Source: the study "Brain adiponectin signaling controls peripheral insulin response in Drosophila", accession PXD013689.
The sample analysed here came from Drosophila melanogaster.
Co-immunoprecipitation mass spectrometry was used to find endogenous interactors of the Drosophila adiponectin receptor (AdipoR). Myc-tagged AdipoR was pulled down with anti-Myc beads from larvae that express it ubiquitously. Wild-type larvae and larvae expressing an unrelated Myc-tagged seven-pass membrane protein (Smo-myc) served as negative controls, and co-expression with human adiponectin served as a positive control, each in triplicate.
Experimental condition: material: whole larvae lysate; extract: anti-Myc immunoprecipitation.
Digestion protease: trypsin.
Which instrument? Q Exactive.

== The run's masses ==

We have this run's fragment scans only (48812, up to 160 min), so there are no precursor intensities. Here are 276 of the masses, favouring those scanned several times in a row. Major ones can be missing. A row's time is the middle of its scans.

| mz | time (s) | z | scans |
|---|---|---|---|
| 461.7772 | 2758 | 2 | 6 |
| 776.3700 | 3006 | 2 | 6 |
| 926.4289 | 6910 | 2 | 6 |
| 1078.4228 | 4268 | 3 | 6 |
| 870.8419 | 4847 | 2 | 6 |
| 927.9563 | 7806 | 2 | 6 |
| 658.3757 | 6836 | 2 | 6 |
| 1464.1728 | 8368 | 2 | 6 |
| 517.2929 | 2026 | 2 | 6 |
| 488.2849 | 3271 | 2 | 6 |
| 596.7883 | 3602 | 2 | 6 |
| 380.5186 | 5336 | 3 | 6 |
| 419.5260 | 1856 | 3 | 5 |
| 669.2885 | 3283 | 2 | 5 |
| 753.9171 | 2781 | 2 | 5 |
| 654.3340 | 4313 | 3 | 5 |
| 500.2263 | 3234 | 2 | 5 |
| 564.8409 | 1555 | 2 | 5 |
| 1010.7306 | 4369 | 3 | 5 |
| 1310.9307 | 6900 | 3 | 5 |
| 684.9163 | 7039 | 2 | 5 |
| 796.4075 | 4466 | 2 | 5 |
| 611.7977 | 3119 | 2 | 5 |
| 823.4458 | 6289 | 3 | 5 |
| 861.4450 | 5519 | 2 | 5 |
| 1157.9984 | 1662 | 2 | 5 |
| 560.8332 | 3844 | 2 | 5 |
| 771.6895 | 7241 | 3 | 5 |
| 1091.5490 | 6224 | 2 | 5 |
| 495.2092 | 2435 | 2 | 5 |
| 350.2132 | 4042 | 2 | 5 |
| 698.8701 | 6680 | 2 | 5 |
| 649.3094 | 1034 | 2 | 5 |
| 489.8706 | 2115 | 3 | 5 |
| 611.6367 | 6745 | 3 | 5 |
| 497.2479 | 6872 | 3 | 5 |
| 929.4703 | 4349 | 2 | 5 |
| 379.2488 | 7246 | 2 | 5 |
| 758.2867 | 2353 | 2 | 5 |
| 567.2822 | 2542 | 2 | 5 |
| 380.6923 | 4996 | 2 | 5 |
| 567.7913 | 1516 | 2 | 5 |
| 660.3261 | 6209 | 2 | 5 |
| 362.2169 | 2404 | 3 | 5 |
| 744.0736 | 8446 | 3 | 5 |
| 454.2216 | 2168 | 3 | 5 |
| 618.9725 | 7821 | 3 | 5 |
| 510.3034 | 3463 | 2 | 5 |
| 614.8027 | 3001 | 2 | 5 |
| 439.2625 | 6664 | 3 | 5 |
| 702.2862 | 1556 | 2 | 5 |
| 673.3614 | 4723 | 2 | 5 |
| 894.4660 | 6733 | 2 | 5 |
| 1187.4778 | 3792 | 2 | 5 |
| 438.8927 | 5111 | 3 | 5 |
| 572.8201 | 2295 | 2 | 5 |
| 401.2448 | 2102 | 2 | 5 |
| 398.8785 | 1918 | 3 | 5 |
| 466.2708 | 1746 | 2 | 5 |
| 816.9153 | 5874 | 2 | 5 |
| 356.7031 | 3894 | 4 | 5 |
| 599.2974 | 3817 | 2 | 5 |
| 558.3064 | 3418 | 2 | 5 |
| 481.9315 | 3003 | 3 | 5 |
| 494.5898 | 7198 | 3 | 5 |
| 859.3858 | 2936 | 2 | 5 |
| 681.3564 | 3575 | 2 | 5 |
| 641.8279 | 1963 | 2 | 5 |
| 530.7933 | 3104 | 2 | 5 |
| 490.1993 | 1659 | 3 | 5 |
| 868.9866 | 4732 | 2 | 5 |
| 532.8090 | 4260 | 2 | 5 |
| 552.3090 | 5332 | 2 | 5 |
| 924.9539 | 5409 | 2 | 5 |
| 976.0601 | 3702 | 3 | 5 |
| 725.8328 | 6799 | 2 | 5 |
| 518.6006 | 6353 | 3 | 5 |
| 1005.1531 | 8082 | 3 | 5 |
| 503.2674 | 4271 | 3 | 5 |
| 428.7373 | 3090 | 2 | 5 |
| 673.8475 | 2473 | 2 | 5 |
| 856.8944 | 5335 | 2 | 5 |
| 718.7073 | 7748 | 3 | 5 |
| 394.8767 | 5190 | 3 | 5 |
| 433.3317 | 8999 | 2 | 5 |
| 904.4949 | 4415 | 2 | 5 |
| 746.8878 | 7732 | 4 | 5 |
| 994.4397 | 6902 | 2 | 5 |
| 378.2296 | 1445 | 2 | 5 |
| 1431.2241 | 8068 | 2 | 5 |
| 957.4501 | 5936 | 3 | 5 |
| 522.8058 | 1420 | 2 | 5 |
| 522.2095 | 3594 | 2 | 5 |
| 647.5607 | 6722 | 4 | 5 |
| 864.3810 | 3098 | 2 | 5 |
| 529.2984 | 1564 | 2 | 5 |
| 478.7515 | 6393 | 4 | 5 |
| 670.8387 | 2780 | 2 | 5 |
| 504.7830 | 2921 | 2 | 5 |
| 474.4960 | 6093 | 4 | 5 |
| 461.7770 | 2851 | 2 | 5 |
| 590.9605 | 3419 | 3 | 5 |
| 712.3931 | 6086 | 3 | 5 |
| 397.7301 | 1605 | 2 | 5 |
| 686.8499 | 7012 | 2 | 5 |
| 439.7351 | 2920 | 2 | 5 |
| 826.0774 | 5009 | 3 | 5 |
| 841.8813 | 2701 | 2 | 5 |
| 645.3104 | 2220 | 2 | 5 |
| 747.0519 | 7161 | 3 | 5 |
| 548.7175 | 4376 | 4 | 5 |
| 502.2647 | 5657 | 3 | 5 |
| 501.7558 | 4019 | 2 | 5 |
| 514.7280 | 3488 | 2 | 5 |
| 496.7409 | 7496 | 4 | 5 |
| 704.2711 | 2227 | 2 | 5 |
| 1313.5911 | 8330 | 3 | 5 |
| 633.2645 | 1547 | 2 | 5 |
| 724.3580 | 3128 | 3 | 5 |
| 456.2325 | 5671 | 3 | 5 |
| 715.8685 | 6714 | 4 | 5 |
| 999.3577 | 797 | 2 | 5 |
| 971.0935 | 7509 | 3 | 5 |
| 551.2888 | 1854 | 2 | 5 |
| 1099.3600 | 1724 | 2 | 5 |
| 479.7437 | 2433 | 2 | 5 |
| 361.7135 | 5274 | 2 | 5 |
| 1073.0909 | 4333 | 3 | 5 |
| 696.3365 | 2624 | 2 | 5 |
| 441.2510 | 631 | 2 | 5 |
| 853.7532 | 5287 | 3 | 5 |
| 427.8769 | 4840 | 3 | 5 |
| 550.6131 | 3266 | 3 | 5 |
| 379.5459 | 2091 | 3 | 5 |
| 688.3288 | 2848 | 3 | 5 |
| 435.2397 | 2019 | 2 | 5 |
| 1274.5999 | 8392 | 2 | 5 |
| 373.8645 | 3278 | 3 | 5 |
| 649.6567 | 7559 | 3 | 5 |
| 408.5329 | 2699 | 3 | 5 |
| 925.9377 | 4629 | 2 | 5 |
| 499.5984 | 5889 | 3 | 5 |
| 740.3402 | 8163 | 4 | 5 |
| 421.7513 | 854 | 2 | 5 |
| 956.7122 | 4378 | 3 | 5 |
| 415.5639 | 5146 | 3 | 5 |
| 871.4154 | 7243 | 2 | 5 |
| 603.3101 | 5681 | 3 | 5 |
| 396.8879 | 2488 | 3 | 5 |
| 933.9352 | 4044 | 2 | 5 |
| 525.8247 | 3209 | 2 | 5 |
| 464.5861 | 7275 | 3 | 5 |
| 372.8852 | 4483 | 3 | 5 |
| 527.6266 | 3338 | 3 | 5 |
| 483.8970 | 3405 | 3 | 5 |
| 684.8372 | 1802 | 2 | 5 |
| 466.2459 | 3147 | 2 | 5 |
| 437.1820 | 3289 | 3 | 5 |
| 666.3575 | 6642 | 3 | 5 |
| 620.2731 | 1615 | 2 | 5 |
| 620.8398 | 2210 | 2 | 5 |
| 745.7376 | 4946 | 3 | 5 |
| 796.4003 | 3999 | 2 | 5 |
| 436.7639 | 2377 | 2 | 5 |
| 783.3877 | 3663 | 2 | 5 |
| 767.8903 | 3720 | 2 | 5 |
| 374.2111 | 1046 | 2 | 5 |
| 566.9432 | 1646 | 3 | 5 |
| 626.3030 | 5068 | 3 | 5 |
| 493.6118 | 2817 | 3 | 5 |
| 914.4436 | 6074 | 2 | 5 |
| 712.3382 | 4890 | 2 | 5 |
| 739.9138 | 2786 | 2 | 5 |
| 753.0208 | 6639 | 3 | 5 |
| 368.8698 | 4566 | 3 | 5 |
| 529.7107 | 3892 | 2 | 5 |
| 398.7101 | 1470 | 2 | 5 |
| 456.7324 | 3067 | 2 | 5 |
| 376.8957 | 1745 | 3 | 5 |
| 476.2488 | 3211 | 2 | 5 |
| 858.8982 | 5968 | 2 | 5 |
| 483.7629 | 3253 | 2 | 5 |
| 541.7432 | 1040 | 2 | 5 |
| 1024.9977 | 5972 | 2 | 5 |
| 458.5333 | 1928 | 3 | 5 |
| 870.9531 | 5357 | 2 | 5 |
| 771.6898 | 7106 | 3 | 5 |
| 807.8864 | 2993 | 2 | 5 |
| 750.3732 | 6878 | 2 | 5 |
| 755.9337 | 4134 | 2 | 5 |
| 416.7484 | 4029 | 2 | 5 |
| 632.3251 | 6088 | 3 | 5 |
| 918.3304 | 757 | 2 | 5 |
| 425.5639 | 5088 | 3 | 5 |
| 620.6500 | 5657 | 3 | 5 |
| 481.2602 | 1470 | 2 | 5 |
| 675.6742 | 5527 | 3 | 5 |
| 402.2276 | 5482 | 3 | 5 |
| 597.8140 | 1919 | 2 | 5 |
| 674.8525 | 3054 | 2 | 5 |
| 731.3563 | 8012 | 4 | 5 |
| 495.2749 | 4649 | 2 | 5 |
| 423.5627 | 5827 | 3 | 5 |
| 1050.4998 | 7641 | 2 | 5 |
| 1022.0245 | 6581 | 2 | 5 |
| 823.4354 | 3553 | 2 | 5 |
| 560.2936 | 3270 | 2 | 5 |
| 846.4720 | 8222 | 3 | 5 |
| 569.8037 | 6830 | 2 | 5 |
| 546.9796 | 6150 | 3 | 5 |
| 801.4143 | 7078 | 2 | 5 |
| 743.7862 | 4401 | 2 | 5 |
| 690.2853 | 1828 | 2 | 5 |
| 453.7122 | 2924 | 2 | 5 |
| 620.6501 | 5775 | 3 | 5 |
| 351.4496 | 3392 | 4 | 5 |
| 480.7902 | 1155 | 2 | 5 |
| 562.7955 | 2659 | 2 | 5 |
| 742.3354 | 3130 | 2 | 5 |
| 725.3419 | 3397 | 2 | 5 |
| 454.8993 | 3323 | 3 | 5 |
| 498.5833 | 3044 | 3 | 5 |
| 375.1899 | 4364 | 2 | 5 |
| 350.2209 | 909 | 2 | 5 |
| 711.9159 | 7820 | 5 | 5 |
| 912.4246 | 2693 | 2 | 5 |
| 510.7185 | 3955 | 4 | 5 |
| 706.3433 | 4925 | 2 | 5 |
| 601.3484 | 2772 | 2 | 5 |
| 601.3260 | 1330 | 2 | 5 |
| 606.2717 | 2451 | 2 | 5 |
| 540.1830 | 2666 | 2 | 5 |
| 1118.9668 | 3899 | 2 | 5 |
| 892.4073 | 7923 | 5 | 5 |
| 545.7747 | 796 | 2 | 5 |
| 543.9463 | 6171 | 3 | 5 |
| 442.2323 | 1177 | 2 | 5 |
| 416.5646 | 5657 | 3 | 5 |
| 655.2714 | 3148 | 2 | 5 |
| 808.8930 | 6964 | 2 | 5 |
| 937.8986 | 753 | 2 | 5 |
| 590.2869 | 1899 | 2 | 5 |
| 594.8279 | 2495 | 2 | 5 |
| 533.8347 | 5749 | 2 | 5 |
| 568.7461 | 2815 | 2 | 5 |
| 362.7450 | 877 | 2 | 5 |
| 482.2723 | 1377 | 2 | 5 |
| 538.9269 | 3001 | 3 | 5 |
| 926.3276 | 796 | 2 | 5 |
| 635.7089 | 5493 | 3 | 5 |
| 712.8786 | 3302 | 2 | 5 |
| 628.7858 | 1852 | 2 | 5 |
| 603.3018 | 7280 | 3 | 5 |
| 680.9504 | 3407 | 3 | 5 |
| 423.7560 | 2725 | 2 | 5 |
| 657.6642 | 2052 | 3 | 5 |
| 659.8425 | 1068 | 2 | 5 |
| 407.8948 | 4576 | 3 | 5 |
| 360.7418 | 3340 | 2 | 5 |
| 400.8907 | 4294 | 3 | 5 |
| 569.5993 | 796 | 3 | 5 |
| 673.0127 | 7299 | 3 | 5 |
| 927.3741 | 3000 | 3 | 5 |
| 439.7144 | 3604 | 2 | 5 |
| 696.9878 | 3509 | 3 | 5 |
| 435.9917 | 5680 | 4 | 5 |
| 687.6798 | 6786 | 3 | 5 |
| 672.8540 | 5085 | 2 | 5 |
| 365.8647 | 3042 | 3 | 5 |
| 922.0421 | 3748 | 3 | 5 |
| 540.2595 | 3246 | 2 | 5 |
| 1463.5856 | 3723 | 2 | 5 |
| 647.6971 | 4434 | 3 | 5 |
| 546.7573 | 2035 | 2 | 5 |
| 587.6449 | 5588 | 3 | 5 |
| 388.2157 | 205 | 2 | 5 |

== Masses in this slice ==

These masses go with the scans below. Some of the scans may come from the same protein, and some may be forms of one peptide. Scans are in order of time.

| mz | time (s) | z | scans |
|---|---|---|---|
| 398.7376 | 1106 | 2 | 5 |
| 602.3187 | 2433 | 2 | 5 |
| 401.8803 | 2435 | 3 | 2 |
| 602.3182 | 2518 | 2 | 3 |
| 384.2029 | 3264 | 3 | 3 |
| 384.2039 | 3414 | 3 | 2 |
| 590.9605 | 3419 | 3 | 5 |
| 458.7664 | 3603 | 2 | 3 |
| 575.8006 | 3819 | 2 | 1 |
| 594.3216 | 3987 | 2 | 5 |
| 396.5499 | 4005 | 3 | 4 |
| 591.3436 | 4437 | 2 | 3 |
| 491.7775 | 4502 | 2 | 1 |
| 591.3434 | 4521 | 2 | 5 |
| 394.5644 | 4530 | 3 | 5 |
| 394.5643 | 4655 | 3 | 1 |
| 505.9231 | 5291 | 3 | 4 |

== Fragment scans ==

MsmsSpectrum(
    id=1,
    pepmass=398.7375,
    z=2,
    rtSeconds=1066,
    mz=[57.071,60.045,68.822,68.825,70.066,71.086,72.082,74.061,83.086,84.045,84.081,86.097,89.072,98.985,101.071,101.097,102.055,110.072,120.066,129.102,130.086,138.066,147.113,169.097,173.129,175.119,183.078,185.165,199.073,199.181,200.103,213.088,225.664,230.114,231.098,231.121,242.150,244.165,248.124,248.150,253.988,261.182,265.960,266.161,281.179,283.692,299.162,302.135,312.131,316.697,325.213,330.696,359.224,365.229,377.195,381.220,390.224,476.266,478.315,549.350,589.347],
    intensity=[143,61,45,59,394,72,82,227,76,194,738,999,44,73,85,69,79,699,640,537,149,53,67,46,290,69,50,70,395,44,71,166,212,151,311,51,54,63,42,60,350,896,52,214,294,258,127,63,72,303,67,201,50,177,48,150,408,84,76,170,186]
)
Match: HKVIAQT (0.95)
Protein: Protein smoothened (smo, P91682)
Explained peaks: immonium V (72.082); immonium T (74.061); immonium Q-NH3 (84.045); immonium K-NH3 (84.081); immonium L/I (86.097); immonium Q (101.071); y(1)-H2O (102.055); immonium H (110.072); y(1) (120.066); y(2)-H2O (230.114); y(2)-NH3 (231.098); y(2) (248.124); b(2)-H2O (248.150); b(2) (266.161); y(3)-NH3 (302.135); b(6)-NH3^2+ (330.696); b(3) (365.229); parent-NH3^2+ (390.224); b(4) (478.315); b(5) (549.350)

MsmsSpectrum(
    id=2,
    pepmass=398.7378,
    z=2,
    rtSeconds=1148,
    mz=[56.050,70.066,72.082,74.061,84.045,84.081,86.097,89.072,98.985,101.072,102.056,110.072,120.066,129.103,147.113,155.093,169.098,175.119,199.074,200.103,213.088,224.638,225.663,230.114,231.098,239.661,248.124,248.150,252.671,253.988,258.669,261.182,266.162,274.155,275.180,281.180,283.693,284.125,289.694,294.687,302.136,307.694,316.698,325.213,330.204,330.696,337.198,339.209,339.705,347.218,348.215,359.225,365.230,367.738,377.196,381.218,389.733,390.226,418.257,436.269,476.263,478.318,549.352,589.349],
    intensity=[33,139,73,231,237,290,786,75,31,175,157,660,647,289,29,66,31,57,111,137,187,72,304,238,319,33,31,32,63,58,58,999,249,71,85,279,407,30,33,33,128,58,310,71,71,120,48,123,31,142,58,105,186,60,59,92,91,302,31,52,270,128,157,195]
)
Same precursor as scan 1. The peaks in common include that scan's b(2), b(3), b(4), b(5), y(1) and y(2).
Match: HKVIAQT (0.98)
Protein: Protein smoothened (smo, P91682)
Explained peaks: immonium V (72.082); immonium T (74.061); immonium Q-NH3 (84.045); immonium K-NH3 (84.081); immonium L/I (86.097); immonium Q (101.072); y(1)-H2O (102.056); immonium H (110.072); y(1) (120.066); internal AQ (200.103); y(2)-H2O (230.114); y(2)-NH3 (231.098); b(4)^2+ (239.661); y(2) (248.124); b(2)-H2O (248.150); b(2) (266.162); b(5)^2+ (275.180); y(3)-NH3 (302.136); b(6)-NH3^2+ (330.696); b(6)^2+ (339.209); b(3)-H2O (347.218); b(3) (365.230); parent-H2O^2+ (389.733); parent-NH3^2+ (390.226); b(4) (478.318); b(5) (549.352)

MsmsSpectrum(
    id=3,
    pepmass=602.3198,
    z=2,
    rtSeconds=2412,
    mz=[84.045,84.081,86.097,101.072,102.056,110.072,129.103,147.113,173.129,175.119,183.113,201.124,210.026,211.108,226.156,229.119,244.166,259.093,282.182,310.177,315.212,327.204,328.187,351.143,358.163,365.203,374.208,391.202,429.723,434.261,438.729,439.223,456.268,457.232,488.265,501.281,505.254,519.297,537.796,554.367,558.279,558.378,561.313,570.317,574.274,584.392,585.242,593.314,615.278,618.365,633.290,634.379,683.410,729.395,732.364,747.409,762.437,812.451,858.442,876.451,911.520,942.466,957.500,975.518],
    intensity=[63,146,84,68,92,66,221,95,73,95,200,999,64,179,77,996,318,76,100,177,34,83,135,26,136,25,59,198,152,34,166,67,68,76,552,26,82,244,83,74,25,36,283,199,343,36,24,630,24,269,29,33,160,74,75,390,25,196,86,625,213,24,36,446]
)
Match: EVVEEVKM(+15.99)PK (0.99)
Protein: Protein smoothened (smo, P91682)
Explained peaks: immonium E-H2O (84.045); immonium K-NH3 (84.081); a(1) (102.056); y(1)-H2O (129.103); y(1) (147.113); a(2) (201.124); b(2)-H2O (211.108); y(2)-H2O (226.156); b(2) (229.119); y(2) (244.166); internal EE (259.093); b(3)-H2O (310.177); y(3)-CH4SO (327.204); b(3) (328.187); internal VEE (358.163); y(6)-H2O^2+ (365.203); y(6)^2+ (374.208); y(3) (391.202); y(7)-H2O^2+ (429.723); y(7)^2+ (438.729); b(4)-H2O (439.223); y(8)-CH4SO^2+ (456.268); b(4) (457.232); y(8)^2+ (488.265); y(4) (519.297); y(9)^2+ (537.796); y(5)-CH4SO (554.367); parent-CH4SO^2+ (570.317); parent-H2O^2+ (593.314); y(5) (618.365); y(6)-CH4SO (683.410); y(6)-H2O (729.395); y(6) (747.409); y(7)-CH4SO (812.451); y(7)-H2O (858.442); y(7) (876.451); y(8)-CH4SO (911.520); b(8)-H2O (942.466); y(8) (975.518)

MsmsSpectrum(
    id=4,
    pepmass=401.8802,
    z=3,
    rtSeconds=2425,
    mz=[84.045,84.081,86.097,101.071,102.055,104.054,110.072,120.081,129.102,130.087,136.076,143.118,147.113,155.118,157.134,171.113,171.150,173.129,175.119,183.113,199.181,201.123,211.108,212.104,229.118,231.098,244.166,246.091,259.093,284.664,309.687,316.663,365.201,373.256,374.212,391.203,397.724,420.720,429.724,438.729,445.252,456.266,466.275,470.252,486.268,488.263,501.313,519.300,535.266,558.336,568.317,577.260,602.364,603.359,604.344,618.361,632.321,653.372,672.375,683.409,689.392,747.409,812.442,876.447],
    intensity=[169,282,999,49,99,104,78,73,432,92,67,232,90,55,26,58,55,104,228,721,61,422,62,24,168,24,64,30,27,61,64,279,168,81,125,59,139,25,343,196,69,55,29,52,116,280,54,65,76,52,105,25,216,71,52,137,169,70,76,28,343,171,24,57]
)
Same neutral mass as scan 3, at another charge and at about the same time. The peaks in common include scan 3's y(3), y(4), y(5), y(6), y(6)^2+, y(7), y(7)^2+ and y(8)^2+.
Match: EVVEEVKM(+15.99)PK (0.99)
Protein: Protein smoothened (smo, P91682)
Explained peaks: immonium E-H2O (84.045); immonium K-NH3 (84.081); a(1) (102.055); immonium M (104.054); y(1)-H2O (129.102); y(1)-NH3 (130.087); y(1) (147.113); a(2) (201.123); b(2)-H2O (211.108); b(2) (229.118); y(2) (244.166); y(5)^2+ (309.687); y(6)-H2O^2+ (365.201); y(6)^2+ (374.212); y(3) (391.203); y(7)-H2O^2+ (429.724); y(7)^2+ (438.729); y(8)-CH4SO^2+ (456.266); y(8)^2+ (488.263); y(4) (519.300); y(5) (618.361); y(6)-CH4SO (683.409); y(6) (747.409); y(7) (876.447)

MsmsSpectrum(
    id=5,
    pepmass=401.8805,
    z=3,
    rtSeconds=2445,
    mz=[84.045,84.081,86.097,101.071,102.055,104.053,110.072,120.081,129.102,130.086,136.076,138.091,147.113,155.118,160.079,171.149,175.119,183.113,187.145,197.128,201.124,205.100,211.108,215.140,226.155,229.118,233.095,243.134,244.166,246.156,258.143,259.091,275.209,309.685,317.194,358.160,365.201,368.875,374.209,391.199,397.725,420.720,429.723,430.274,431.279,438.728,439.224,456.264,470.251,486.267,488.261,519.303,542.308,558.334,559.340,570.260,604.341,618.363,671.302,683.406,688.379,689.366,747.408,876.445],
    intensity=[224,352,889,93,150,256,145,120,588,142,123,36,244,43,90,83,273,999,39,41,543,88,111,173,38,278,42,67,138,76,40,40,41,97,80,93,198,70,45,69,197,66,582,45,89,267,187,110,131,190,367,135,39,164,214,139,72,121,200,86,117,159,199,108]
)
Same precursor as scan 4 and at about the same time. The peaks in common include that scan's y(3), y(5), y(5)^2+, y(6), y(6)^2+, y(7), y(7)^2+ and y(8)^2+.
Match: EVVEEVKM(+15.99)PK (0.99)
Protein: Protein smoothened (smo, P91682)
Explained peaks: immonium E-H2O (84.045); immonium K-NH3 (84.081); a(1) (102.055); immonium M (104.053); y(1)-H2O (129.102); y(1)-NH3 (130.086); y(1) (147.113); a(2) (201.124); b(2)-H2O (211.108); y(2)-H2O (226.155); b(2) (229.118); y(2) (244.166); y(5)^2+ (309.685); internal VEE (358.160); y(6)-H2O^2+ (365.201); y(6)^2+ (374.209); y(3) (391.199); y(7)-H2O^2+ (429.723); y(7)^2+ (438.728); b(4)-H2O (439.224); y(8)-CH4SO^2+ (456.264); y(8)^2+ (488.261); y(5) (618.363); y(6)-CH4SO (683.406); y(6) (747.408); y(7) (876.445)

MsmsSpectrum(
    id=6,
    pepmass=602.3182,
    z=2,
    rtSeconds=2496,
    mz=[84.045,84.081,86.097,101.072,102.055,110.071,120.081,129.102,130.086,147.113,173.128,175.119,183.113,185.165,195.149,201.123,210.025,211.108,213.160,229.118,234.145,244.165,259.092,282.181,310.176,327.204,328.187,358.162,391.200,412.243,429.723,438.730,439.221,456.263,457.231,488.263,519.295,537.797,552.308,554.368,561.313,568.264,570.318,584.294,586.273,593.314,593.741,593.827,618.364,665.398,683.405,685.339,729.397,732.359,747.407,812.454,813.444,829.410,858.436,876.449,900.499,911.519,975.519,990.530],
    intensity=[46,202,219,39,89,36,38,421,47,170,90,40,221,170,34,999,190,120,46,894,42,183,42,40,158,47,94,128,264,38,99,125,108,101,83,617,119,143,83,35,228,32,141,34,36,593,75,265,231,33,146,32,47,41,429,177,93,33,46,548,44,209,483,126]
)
The same neutral mass as scan 5, in a different charge state. Shared peaks include scan 5's y(1), y(2), y(3), y(5), y(6), y(7), y(7)^2+ and y(8)^2+.
Match: EVVEEVKM(+15.99)PK (0.99)
Protein: Protein smoothened (smo, P91682)
Explained peaks: immonium E-H2O (84.045); immonium K-NH3 (84.081); a(1) (102.055); y(1)-H2O (129.102); y(1)-NH3 (130.086); y(1) (147.113); a(2) (201.123); b(2)-H2O (211.108); b(2) (229.118); y(2) (244.165); internal EE (259.092); b(3)-H2O (310.176); y(3)-CH4SO (327.204); b(3) (328.187); internal VEE (358.162); y(3) (391.200); y(7)-H2O^2+ (429.723); y(7)^2+ (438.730); b(4)-H2O (439.221); y(8)-CH4SO^2+ (456.263); b(4) (457.231); y(8)^2+ (488.263); y(4) (519.295); y(9)^2+ (537.797); y(5)-CH4SO (554.368); b(5)-H2O (568.264); parent-CH4SO^2+ (570.318); b(5) (586.273); parent-H2O^2+ (593.314); y(5) (618.364); y(6)-CH4SO (683.405); b(6) (685.339); y(6)-H2O (729.397); y(6) (747.407); y(7)-CH4SO (812.454); y(7)-H2O (858.436); y(7) (876.449); y(8)-CH4SO (911.519); y(8) (975.519)

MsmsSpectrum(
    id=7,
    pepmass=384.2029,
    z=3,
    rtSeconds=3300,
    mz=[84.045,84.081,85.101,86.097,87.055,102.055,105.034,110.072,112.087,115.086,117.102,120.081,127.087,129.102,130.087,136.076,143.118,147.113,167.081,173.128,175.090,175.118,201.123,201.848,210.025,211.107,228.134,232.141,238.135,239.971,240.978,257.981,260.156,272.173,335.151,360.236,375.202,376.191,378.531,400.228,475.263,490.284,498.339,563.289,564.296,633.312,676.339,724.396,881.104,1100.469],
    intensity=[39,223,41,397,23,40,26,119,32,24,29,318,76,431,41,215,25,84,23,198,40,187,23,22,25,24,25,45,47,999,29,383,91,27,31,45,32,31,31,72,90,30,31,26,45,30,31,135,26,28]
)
Match: RKDFEDKGR (0.98)
Protein: Protein smoothened (smo, P91682)
Explained peaks: immonium E-H2O (84.045); immonium K-NH3 (84.081); immonium E (102.055); immonium R-NH3 (112.087); immonium F (120.081); y(1) (175.118); y(2) (232.141); y(4)^2+ (238.135); y(3) (360.236); y(6)^2+ (376.191); parent-NH3^3+ (378.531); b(3) (400.228); y(4) (475.263); b(5) (676.339)

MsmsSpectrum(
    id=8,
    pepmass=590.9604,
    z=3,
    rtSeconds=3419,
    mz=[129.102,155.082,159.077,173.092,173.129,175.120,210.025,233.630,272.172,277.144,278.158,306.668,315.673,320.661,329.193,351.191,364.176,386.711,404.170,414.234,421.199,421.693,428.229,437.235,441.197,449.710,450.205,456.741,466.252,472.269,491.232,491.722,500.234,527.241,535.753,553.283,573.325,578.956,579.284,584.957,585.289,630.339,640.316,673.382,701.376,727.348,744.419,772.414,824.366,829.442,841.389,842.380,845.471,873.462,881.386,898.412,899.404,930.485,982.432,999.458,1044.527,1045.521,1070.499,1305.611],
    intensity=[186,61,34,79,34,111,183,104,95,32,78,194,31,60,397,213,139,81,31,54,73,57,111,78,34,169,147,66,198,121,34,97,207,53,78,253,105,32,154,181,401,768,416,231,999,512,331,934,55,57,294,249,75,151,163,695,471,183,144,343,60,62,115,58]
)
Match: RMALTGAATGNSSSHGPR (0.99)
Protein: Protein smoothened (smo, P91682)
Explained peaks: internal GP (155.082); internal TG (159.077); internal AT (173.092); y(1) (175.120); y(4)^2+ (233.630); y(2) (272.172); y(5)^2+ (277.144); b(5)-H2O^2+ (278.158); b(6)-H2O^2+ (306.668); b(6)^2+ (315.673); y(6)^2+ (320.661); y(3) (329.193); b(7)^2+ (351.191); y(7)^2+ (364.176); b(8)^2+ (386.711); y(8)^2+ (421.199); b(9)-H2O^2+ (428.229); b(9)^2+ (437.235); y(9)-NH3^2+ (441.197); y(9)^2+ (449.710); b(10)-H2O^2+ (456.741); y(4) (466.252); b(4) (472.269); y(10)-H2O^2+ (491.232); y(10)-NH3^2+ (491.722); y(10)^2+ (500.234); y(11)-NH3^2+ (527.241); y(11)^2+ (535.753); y(5) (553.283); parent-H2O^3+ (584.957); parent-NH3^3+ (585.289); b(6) (630.339); y(6) (640.316); a(7) (673.382); b(7) (701.376); y(7) (727.348); a(8) (744.419); b(8) (772.414); y(8)-NH3 (824.366); y(8) (841.389); a(9) (845.471); b(9) (873.462); y(9)-NH3 (881.386); y(9) (898.412); b(10) (930.485); y(10)-NH3 (982.432); y(10) (999.458); b(11) (1044.527); y(11) (1070.499); b(14) (1305.611)

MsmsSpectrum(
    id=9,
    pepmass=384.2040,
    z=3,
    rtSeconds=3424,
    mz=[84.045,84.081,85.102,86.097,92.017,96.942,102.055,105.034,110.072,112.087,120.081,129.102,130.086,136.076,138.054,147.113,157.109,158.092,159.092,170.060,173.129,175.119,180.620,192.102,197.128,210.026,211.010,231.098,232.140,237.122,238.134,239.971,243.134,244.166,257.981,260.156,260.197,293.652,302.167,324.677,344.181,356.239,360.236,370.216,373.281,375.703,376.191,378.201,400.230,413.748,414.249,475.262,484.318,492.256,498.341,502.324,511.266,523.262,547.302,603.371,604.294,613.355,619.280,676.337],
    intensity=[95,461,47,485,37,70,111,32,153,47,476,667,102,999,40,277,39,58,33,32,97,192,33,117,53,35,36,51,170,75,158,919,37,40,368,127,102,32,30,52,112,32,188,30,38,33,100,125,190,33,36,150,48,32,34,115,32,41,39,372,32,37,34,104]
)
The same precursor as scan 7, but 2 min later. The peaks in common include scan 7's b(3), b(5), y(1), y(2), y(3), y(4), y(4)^2+ and y(6)^2+.
Match: RKDFEDKGR (0.99)
Protein: Protein smoothened (smo, P91682)
Explained peaks: immonium E-H2O (84.045); immonium K-NH3 (84.081); immonium E (102.055); immonium R-NH3 (112.087); immonium F (120.081); y(1)-H2O (157.109); y(1)-NH3 (158.092); y(1) (175.119); y(3)^2+ (180.620); b(3)-NH3^2+ (192.102); y(2) (232.140); y(4)^2+ (238.134); y(5)-H2O^2+ (293.652); y(3) (360.236); y(6)^2+ (376.191); parent-H2O^3+ (378.201); b(3) (400.230); y(4) (475.262); b(4) (547.302); b(5) (676.337)

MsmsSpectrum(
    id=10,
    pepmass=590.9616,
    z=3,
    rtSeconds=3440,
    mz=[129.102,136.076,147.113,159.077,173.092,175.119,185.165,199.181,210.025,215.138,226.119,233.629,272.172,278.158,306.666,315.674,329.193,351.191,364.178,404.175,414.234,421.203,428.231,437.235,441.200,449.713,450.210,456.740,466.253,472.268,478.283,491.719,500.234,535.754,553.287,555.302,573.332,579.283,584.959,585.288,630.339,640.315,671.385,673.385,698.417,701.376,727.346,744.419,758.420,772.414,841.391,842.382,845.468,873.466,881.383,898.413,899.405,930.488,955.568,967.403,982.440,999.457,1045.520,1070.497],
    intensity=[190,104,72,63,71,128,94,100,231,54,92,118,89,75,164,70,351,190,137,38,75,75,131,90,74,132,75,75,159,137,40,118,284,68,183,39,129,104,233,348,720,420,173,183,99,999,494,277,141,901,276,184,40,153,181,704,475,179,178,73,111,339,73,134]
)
The same precursor as scan 8 and at about the same time. The peaks in common include scan 8's y(8), y(8)^2+, y(9), y(9)^2+, y(10), y(10)^2+, y(11) and y(11)^2+.
Match: RMALTGAATGNSSSHGPR (0.99)
Protein: Protein smoothened (smo, P91682)
Explained peaks: internal TG (159.077); internal AT (173.092); y(1) (175.119); internal LT (215.138); y(4)^2+ (233.629); y(2) (272.172); b(5)-H2O^2+ (278.158); b(6)-H2O^2+ (306.666); b(6)^2+ (315.674); y(3) (329.193); b(7)^2+ (351.191); y(7)^2+ (364.178); y(8)^2+ (421.203); b(9)-H2O^2+ (428.231); b(9)^2+ (437.235); y(9)-NH3^2+ (441.200); y(9)^2+ (449.713); b(10)-H2O^2+ (456.740); y(4) (466.253); b(4) (472.268); y(10)-NH3^2+ (491.719); y(10)^2+ (500.234); y(11)^2+ (535.754); y(5) (553.287); b(5)-H2O (555.302); parent-H2O^3+ (584.959); parent-NH3^3+ (585.288); b(6) (630.339); y(6) (640.315); a(7) (673.385); b(7) (701.376); y(7) (727.346); a(8) (744.419); b(8) (772.414); y(8) (841.391); a(9) (845.468); b(9) (873.466); y(9)-NH3 (881.383); y(9) (898.413); b(10) (930.488); y(10)-NH3 (982.440); y(10) (999.457); y(11) (1070.497)

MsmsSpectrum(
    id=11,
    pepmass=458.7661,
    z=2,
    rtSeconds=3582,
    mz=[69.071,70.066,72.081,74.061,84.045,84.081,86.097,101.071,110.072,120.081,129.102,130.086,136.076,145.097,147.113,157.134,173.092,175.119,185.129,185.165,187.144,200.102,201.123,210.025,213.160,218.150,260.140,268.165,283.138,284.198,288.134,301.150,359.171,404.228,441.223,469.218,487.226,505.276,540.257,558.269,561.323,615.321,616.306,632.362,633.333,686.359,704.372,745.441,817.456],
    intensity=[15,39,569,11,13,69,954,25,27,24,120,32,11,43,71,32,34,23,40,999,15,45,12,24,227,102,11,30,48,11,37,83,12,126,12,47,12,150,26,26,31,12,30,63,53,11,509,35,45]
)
Match: VIAQTWAK (0.99)
Protein: Protein smoothened (smo, P91682)
Explained peaks: immonium V (72.081); immonium T (74.061); immonium Q-NH3 (84.045); immonium K-NH3 (84.081); immonium L/I (86.097); immonium Q (101.071); y(1)-H2O (129.102); y(1)-NH3 (130.086); y(1) (147.113); internal IA-CO (157.134); internal IA (185.129); a(2) (185.165); internal AQ (200.102); y(2)-NH3 (201.123); b(2) (213.160); y(2) (218.150); internal TW-CO (260.140); internal AQT-H2O (283.138); b(3) (284.198); internal TW (288.134); internal AQT (301.150); internal TWA (359.171); y(3) (404.228); internal AQTW (487.226); y(4) (505.276); y(5)-H2O (615.321); y(5)-NH3 (616.306); y(5) (633.333); y(6)-H2O (686.359); y(6) (704.372); y(7) (817.456)

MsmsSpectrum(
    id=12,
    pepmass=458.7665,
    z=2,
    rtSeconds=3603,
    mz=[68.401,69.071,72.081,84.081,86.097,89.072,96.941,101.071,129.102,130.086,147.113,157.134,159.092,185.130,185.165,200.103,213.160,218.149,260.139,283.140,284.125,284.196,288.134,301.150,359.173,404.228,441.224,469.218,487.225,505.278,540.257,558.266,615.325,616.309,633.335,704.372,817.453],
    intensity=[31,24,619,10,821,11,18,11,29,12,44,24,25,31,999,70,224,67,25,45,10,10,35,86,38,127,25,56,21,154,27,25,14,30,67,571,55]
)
The same precursor as scan 11 and at about the same time. Shared peaks include that scan's b(3), y(1), y(2), y(3), y(4), y(5), y(6) and y(7).
Match: VIAQTWAK (0.99)
Protein: Protein smoothened (smo, P91682)
Explained peaks: immonium V (72.081); immonium K-NH3 (84.081); immonium L/I (86.097); immonium Q (101.071); y(1)-H2O (129.102); y(1)-NH3 (130.086); y(1) (147.113); internal IA-CO (157.134); immonium W (159.092); internal IA (185.130); a(2) (185.165); internal AQ (200.103); b(2) (213.160); y(2) (218.149); internal TW-CO (260.139); internal AQT-H2O (283.140); b(3) (284.196); internal TW (288.134); internal AQT (301.150); internal TWA (359.173); y(3) (404.228); y(4) (505.278); y(5)-H2O (615.325); y(5)-NH3 (616.309); y(5) (633.335); y(6) (704.372); y(7) (817.453)

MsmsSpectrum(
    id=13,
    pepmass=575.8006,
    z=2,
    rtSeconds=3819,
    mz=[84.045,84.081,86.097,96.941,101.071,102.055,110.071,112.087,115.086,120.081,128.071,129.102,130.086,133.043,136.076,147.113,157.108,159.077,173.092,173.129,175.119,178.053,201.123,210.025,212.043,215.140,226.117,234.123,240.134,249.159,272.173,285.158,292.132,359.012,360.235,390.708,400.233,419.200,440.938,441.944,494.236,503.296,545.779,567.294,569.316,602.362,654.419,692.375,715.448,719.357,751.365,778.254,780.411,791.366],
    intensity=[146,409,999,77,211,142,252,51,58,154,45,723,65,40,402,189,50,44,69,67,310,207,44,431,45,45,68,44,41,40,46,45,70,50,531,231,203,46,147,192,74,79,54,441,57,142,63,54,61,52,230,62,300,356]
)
The same neutral mass as scan 7, in a different charge state, but 9 min later. The peaks in common include scan 7's b(3), y(1) and y(3).
Match: RKDFEDKGR (0.75); alternatively another sequence or form (0.25)
Protein: Protein smoothened (smo, P91682), if the peptide is right
Explained peaks: immonium E-H2O (84.045); immonium K-NH3 (84.081); immonium E (102.055); immonium R-NH3 (112.087); immonium F (120.081); y(1)-H2O (157.108); y(1) (175.119); y(3) (360.235); b(3) (400.233); parent-NH3^2+ (567.294); y(6) (751.365); b(6) (791.366)

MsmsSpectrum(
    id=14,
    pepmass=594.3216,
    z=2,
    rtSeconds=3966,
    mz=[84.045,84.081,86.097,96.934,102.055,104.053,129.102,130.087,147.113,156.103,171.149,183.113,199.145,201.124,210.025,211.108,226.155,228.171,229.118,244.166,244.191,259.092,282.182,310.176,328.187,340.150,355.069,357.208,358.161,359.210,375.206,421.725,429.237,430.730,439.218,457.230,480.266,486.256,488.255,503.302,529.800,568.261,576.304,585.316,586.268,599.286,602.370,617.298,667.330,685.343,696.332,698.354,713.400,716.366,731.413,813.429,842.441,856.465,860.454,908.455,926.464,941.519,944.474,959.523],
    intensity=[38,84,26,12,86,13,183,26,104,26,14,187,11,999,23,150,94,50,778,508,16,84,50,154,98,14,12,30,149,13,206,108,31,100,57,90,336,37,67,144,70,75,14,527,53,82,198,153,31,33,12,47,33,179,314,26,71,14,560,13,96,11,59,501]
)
Compared with scan 4, the neutral mass is about 15.99 Da lighter. Shared peaks include scan 4's b(2), y(1) and y(2). Shifted by that mass: that scan's y(3) to 375.206, y(4) to 503.302, y(5) to 602.370, y(6) to 731.413, y(7) to 860.454.
Match: EVVEEVKMPK (0.99)
Protein: Protein smoothened (smo, P91682)
Explained peaks: immonium E-H2O (84.045); immonium K-NH3 (84.081); a(1) (102.055); immonium M (104.053); y(1)-H2O (129.102); y(1)-NH3 (130.087); y(1) (147.113); internal VV-CO (171.149); internal VV (199.145); a(2) (201.124); b(2)-H2O (211.108); y(2)-H2O (226.155); internal VK (228.171); b(2) (229.118); y(2) (244.166); internal EE (259.092); b(3)-H2O (310.176); b(3) (328.187); internal VEE-H2O (340.150); y(6)-H2O^2+ (357.208); internal VEE (358.161); internal VKM (359.210); y(3) (375.206); y(7)-H2O^2+ (421.725); a(4) (429.237); y(7)^2+ (430.730); b(4)-H2O (439.218); b(4) (457.230); y(8)^2+ (480.266); internal EEVK (486.256); internal EVKM (488.255); y(4) (503.302); y(9)^2+ (529.800); b(5)-H2O (568.261); parent-H2O^2+ (585.316); b(5) (586.268); y(5) (602.370); b(6)-H2O (667.330); b(6) (685.343); y(6)-H2O (713.400); y(6) (731.413); b(7) (813.429); y(7)-H2O (842.441); y(7) (860.454); b(8)-H2O (926.464); y(8)-H2O (941.519); b(8) (944.474); y(8) (959.523)

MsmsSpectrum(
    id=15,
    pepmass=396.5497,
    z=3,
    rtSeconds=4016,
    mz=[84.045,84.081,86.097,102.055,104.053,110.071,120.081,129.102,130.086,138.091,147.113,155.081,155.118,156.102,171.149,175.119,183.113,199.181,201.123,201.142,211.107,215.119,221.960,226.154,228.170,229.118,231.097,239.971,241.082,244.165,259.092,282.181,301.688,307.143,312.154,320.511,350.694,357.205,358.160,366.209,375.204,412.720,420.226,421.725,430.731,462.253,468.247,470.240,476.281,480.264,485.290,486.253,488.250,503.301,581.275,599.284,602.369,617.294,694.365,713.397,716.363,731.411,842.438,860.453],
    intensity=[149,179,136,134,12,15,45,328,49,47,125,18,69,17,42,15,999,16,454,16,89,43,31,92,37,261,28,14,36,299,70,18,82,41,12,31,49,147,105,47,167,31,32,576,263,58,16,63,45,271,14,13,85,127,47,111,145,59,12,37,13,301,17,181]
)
The same neutral mass as scan 14, in a different charge state. Shared peaks include scan 14's y(2), y(3), y(4), y(5), y(6), y(7), y(7)^2+ and y(8)^2+.
Match: EVVEEVKMPK (0.99)
Protein: Protein smoothened (smo, P91682)
Explained peaks: immonium E-H2O (84.045); immonium K-NH3 (84.081); a(1) (102.055); immonium M (104.053); y(1)-H2O (129.102); y(1)-NH3 (130.086); y(1) (147.113); a(2) (201.123); b(2)-H2O (211.107); y(2)-H2O (226.154); internal VK (228.170); b(2) (229.118); internal EE-CO (231.097); internal EE-H2O (241.082); y(2) (244.165); internal EE (259.092); y(5)^2+ (301.688); y(8)^3+ (320.511); y(6)-H2O^2+ (357.205); internal VEE (358.160); y(6)^2+ (366.209); y(3) (375.204); y(7)-H2O^2+ (421.725); y(7)^2+ (430.731); y(8)^2+ (480.264); y(4)-H2O (485.290); internal EEVK (486.253); internal EVKM (488.250); y(4) (503.301); y(5) (602.369); y(6)-H2O (713.397); y(6) (731.411); y(7)-H2O (842.438); y(7) (860.453)

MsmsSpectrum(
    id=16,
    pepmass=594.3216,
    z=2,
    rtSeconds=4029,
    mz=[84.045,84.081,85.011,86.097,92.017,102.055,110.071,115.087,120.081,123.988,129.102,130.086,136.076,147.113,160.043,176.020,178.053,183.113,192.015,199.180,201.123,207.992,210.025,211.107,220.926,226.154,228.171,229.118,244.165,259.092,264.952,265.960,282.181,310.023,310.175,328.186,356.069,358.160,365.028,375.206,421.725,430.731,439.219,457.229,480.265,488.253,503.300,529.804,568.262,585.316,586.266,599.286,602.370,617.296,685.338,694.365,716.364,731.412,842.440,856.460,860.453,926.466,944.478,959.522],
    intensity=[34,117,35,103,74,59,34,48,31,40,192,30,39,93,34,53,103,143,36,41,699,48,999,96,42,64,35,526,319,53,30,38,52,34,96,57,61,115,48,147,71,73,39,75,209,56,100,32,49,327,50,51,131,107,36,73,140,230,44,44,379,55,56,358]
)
The same precursor as scan 14. Recurring here: that scan's y(4), y(5), y(6), y(7), y(7)^2+, y(8), y(8)^2+ and y(9)^2+.
Match: EVVEEVKMPK (0.99)
Protein: Protein smoothened (smo, P91682)
Explained peaks: immonium E-H2O (84.045); immonium K-NH3 (84.081); a(1) (102.055); y(1)-H2O (129.102); y(1)-NH3 (130.086); y(1) (147.113); a(2) (201.123); b(2)-H2O (211.107); y(2)-H2O (226.154); internal VK (228.171); b(2) (229.118); y(2) (244.165); internal EE (259.092); b(3)-H2O (310.175); b(3) (328.186); internal VEE (358.160); y(3) (375.206); y(7)-H2O^2+ (421.725); y(7)^2+ (430.731); b(4)-H2O (439.219); b(4) (457.229); y(8)^2+ (480.265); internal EVKM (488.253); y(4) (503.300); y(9)^2+ (529.804); b(5)-H2O (568.262); parent-H2O^2+ (585.316); b(5) (586.266); y(5) (602.370); b(6) (685.338); y(6) (731.412); y(7)-H2O (842.440); y(7) (860.453); b(8)-H2O (926.466); b(8) (944.478); y(8) (959.522)

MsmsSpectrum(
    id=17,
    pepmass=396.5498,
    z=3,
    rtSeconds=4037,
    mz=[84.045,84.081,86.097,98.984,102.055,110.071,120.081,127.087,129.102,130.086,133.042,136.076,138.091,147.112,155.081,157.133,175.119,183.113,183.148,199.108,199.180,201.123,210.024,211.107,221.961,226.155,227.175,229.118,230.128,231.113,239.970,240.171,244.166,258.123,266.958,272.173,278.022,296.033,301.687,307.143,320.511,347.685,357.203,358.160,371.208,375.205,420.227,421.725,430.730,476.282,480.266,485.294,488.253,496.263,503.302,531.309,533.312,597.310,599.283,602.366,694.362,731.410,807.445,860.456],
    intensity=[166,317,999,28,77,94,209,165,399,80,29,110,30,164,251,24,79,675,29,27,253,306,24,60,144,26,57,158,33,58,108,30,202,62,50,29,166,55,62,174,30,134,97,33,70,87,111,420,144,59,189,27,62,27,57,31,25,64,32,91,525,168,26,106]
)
The same precursor as scan 15 and at about the same time. Shared peaks include that scan's y(4), y(5), y(5)^2+, y(6), y(7), y(7)^2+, y(8)^2+ and y(8)^3+.
Match: EVVEEVKMPK (0.99)
Protein: Protein smoothened (smo, P91682)
Explained peaks: immonium E-H2O (84.045); immonium K-NH3 (84.081); a(1) (102.055); y(1)-H2O (129.102); y(1)-NH3 (130.086); y(1) (147.112); a(2) (201.123); b(2)-H2O (211.107); y(2)-H2O (226.155); b(2) (229.118); y(2) (244.166); y(5)^2+ (301.687); y(8)^3+ (320.511); y(6)-H2O^2+ (357.203); internal VEE (358.160); y(3) (375.205); y(7)-H2O^2+ (421.725); y(7)^2+ (430.730); y(8)^2+ (480.266); internal EVKM (488.253); y(4) (503.302); y(5) (602.366); y(6) (731.410); y(7) (860.456)

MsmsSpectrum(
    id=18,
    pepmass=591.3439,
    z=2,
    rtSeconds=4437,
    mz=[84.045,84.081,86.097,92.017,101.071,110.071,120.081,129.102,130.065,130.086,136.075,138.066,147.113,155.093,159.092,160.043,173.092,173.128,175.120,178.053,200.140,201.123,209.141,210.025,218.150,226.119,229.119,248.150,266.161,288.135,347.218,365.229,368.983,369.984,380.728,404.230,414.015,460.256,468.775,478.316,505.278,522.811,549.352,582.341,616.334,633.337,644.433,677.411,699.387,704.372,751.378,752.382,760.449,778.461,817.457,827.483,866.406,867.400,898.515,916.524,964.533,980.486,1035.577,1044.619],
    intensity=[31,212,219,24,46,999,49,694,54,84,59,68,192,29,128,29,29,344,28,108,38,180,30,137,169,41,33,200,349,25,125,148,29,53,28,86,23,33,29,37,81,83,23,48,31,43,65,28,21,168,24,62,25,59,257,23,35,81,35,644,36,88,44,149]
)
Relative to scan 12, the neutral mass is about 265.15 Da heavier. Recurring here: that scan's y(1), y(2), y(3), y(4), y(5), y(6) and y(7). Shifted by that mass: scan 12's b(2) to 478.316 (b(4) here), b(3) to 549.352 (b(5) here).
Match: HKVIAQTWAK (0.99)
Protein: Protein smoothened (smo, P91682)
Explained peaks: immonium Q-NH3 (84.045); immonium K-NH3 (84.081); immonium L/I (86.097); immonium Q (101.071); immonium H (110.071); y(1)-H2O (129.102); y(1)-NH3 (130.086); y(1) (147.113); immonium W (159.092); y(2)-H2O (200.140); y(2)-NH3 (201.123); y(2) (218.150); b(2)-H2O (248.150); b(2) (266.161); internal TW (288.135); b(3)-H2O (347.218); b(3) (365.229); b(7)-H2O^2+ (380.728); y(3) (404.230); b(4) (478.316); y(4) (505.278); y(9)^2+ (522.811); b(5) (549.352); parent-H2O^2+ (582.341); y(5) (633.337); b(6) (677.411); y(6) (704.372); b(7)-H2O (760.449); b(7) (778.461); y(7) (817.457); y(8)-H2O (898.515); y(8) (916.524); b(8) (964.533); b(9) (1035.577); y(9) (1044.619)

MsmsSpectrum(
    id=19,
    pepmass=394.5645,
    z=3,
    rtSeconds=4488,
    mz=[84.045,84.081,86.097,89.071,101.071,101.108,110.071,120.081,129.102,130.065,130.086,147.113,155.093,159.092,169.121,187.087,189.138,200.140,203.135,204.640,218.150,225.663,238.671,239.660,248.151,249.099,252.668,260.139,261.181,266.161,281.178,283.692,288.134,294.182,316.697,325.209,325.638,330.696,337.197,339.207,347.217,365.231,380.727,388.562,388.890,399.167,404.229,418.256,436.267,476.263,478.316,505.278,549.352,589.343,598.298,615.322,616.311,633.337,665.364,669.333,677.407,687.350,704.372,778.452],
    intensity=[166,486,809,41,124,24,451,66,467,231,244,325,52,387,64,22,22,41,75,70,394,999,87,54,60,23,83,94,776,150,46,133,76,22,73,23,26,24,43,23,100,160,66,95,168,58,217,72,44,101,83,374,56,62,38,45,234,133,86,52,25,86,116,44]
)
Same neutral mass as scan 18, in a different charge state. Shared peaks include scan 18's b(6), b(7), y(1), y(2), y(3), y(4), y(5) and y(6).
Match: HKVIAQTWAK (0.99)
Protein: Protein smoothened (smo, P91682)
Explained peaks: immonium Q-NH3 (84.045); immonium K-NH3 (84.081); immonium L/I (86.097); immonium Q (101.071); immonium K (101.108); immonium H (110.071); y(1)-H2O (129.102); y(1)-NH3 (130.086); y(1) (147.113); immonium W (159.092); y(2)-H2O (200.140); y(2) (218.150); b(4)^2+ (239.660); b(2)-H2O (248.151); internal TW-CO (260.139); b(2) (266.161); internal TW (288.134); b(6)-NH3^2+ (330.696); b(6)^2+ (339.207); b(3)-H2O (347.217); b(3) (365.231); b(7)-H2O^2+ (380.727); parent-H2O^3+ (388.562); parent-NH3^3+ (388.890); y(3) (404.229); b(4) (478.316); y(4) (505.278); b(5) (549.352); y(5)-H2O (615.322); y(5)-NH3 (616.311); y(5) (633.337); b(6) (677.407); y(6)-NH3 (687.350); y(6) (704.372); b(7) (778.452)

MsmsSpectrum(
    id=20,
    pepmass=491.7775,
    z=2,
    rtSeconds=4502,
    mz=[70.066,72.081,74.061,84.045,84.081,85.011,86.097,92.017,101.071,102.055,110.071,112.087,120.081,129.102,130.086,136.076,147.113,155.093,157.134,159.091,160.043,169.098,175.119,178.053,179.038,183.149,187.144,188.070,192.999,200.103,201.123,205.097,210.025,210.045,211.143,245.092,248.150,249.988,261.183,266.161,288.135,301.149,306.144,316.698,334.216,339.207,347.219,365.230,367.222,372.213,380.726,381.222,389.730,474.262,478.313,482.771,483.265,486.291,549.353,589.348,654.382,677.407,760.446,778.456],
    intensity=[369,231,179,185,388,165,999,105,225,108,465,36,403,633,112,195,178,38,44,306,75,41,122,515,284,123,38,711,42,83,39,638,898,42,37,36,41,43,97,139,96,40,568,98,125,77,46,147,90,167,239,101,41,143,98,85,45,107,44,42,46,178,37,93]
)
Relative to scan 2, the neutral mass is about 186.08 Da heavier. Shared peaks include that scan's b(2), b(3), b(4), b(5) and b(6)^2+. Moved by the same mass: scan 2's y(1) to 306.144 (y(2) here).
Match: HKVIAQTW (0.99)
Protein: Protein smoothened (smo, P91682)
Explained peaks: immonium V (72.081); immonium T (74.061); immonium Q-NH3 (84.045); immonium K-NH3 (84.081); immonium L/I (86.097); immonium Q (101.071); immonium H (110.071); immonium W (159.091); y(1) (205.097); b(2)-H2O (248.150); b(2) (266.161); y(2)-H2O (288.135); internal AQT (301.149); y(2) (306.144); b(6)^2+ (339.207); b(3)-H2O (347.219); b(3) (365.230); b(7)-H2O^2+ (380.726); b(7)-NH3^2+ (381.222); b(7)^2+ (389.730); b(4) (478.313); parent-H2O^2+ (482.771); parent-NH3^2+ (483.265); b(5) (549.353); b(6) (677.407); b(7)-H2O (760.446); b(7) (778.456)

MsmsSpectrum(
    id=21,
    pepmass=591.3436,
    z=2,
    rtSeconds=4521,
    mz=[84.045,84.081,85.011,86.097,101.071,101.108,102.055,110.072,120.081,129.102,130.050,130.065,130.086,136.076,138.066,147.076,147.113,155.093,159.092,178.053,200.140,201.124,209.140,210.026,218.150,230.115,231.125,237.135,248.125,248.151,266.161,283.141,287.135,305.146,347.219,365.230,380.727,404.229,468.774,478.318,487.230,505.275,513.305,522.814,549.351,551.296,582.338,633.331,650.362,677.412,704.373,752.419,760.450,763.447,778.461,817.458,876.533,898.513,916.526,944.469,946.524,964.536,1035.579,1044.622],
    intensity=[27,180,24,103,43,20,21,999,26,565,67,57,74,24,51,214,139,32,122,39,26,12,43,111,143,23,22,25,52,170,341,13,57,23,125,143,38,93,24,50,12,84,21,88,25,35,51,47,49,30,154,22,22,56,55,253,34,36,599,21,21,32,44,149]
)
Same precursor as scan 18. Recurring here: that scan's y(3), y(4), y(5), y(6), y(7), y(8), y(9) and y(9)^2+.
Match: HKVIAQTWAK (0.99)
Protein: Protein smoothened (smo, P91682)
Explained peaks: immonium Q-NH3 (84.045); immonium K-NH3 (84.081); immonium L/I (86.097); immonium Q (101.071); immonium K (101.108); immonium H (110.072); y(1)-H2O (129.102); y(1)-NH3 (130.086); y(1) (147.113); immonium W (159.092); y(2)-H2O (200.140); y(2)-NH3 (201.124); y(2) (218.150); internal QT (230.115); b(2)-H2O (248.151); b(2) (266.161); b(3)-H2O (347.219); b(3) (365.230); b(7)-H2O^2+ (380.727); y(3) (404.229); b(4) (478.318); internal AQTW (487.230); y(4) (505.275); y(9)^2+ (522.814); b(5) (549.351); parent-H2O^2+ (582.338); y(5) (633.331); b(6) (677.412); y(6) (704.373); b(7)-H2O (760.450); b(7) (778.461); y(7) (817.458); y(8)-H2O (898.513); y(8) (916.526); b(8)-H2O (946.524); b(8) (964.536); b(9) (1035.579); y(9) (1044.622)

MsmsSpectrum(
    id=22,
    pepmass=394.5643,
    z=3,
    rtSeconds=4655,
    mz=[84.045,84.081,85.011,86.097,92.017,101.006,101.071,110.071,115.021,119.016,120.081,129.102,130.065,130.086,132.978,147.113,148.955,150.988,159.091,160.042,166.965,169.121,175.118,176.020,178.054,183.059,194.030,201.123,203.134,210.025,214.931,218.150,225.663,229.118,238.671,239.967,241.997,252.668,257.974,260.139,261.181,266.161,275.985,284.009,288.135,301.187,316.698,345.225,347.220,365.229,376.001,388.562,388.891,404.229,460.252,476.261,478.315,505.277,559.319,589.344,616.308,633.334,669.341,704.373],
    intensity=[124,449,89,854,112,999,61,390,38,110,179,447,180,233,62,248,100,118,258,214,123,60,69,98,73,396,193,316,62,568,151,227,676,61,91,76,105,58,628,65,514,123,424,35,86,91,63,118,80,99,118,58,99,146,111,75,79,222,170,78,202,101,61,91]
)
The same precursor as scan 19, but 3 min later. The peaks in common include that scan's b(3), b(4), y(1), y(2), y(3), y(4), y(5) and y(6).
Match: HKVIAQTWAK (0.99)
Protein: Protein smoothened (smo, P91682)
Explained peaks: immonium Q-NH3 (84.045); immonium K-NH3 (84.081); immonium L/I (86.097); immonium Q (101.071); immonium H (110.071); y(1)-H2O (129.102); y(1)-NH3 (130.086); y(1) (147.113); immonium W (159.091); y(2)-NH3 (201.123); y(2) (218.150); b(2) (266.161); b(3)-H2O (347.220); b(3) (365.229); parent-H2O^3+ (388.562); parent-NH3^3+ (388.891); y(3) (404.229); b(4) (478.315); y(4) (505.277); y(5)-NH3 (616.308); y(5) (633.334); y(6) (704.373)

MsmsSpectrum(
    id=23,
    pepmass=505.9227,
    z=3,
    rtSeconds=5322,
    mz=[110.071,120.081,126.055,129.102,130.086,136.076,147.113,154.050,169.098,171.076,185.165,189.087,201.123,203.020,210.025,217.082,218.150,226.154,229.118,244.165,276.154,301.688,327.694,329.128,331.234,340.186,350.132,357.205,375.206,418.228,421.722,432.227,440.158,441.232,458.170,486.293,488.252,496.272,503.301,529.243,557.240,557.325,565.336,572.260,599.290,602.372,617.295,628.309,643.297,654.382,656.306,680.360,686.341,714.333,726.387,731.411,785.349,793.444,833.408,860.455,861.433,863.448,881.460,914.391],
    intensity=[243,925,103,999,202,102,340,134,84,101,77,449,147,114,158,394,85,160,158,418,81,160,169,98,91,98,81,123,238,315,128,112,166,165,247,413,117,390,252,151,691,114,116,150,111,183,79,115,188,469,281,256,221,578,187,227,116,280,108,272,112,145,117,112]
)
Relative to scan 14, the neutral mass is about 328.12 Da heavier. The peaks in common include scan 14's y(1), y(2), y(3), y(4), y(5), y(6) and y(7). Shifted by that mass: that scan's b(2) to 557.240 (b(5) here), b(3) to 656.306 (b(6) here), b(4) to 785.349 (b(7) here), b(5) to 914.391 (b(8) here).
Match: C(+39.99)GKEVVEEVKMPK (0.70); alternatively another sequence or form (0.30)
Protein: Protein smoothened (smo, P91682), if the peptide is right
Explained peaks: y(1)-H2O (129.102); y(1)-NH3 (130.086); y(1) (147.113); y(2)-H2O (226.154); y(2) (244.165); y(5)^2+ (301.688); b(3) (329.128); y(6)-H2O^2+ (357.205); y(3) (375.206); y(7)-H2O^2+ (421.722); b(4)-H2O (440.158); b(4) (458.170); internal EVKM (488.252); y(4) (503.301); a(5) (529.243); b(5) (557.240); y(5) (602.372); a(6) (628.309); b(6) (656.306); y(6) (731.411); b(7) (785.349); y(7) (860.455); b(8) (914.391)

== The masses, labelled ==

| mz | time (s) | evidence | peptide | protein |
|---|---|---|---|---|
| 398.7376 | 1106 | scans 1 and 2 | HKVIAQT | smo |
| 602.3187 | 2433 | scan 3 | EVVEEVKM(+15.99)PK | smo |
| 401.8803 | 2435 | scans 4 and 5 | EVVEEVKM(+15.99)PK | smo |
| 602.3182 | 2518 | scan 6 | EVVEEVKM(+15.99)PK | smo |
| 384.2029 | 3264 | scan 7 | RKDFEDKGR | smo |
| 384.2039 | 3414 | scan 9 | RKDFEDKGR | smo |
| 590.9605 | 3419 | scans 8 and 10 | RMALTGAATGNSSSHGPR | smo |
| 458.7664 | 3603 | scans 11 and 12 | VIAQTWAK | smo |
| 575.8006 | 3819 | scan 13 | RKDFEDKGR (uncertain) | smo, if the peptide is right |
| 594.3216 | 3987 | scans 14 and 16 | EVVEEVKMPK | smo |
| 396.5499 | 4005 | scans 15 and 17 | EVVEEVKMPK | smo |
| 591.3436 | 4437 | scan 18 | HKVIAQTWAK | smo |
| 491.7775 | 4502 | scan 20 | HKVIAQTW | smo |
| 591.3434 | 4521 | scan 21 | HKVIAQTWAK | smo |
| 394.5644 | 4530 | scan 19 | HKVIAQTWAK | smo |
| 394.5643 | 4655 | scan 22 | HKVIAQTWAK | smo |
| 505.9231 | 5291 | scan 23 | C(+39.99)GKEVVEEVKMPK (uncertain) | smo, if the peptide is right |

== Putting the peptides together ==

- Scans 1, 2, 3, 4, 5, 6, 7, 8, 9, 10, 11, 12, 14, 15, 16, 17, 18, 19, 20, 21 and 22: 7 peptides of Protein smoothened (smo, P91682). These scans cover residues 574-602 and 647-664 of its 1036 residues. Scans 13 and 23 may belong here too.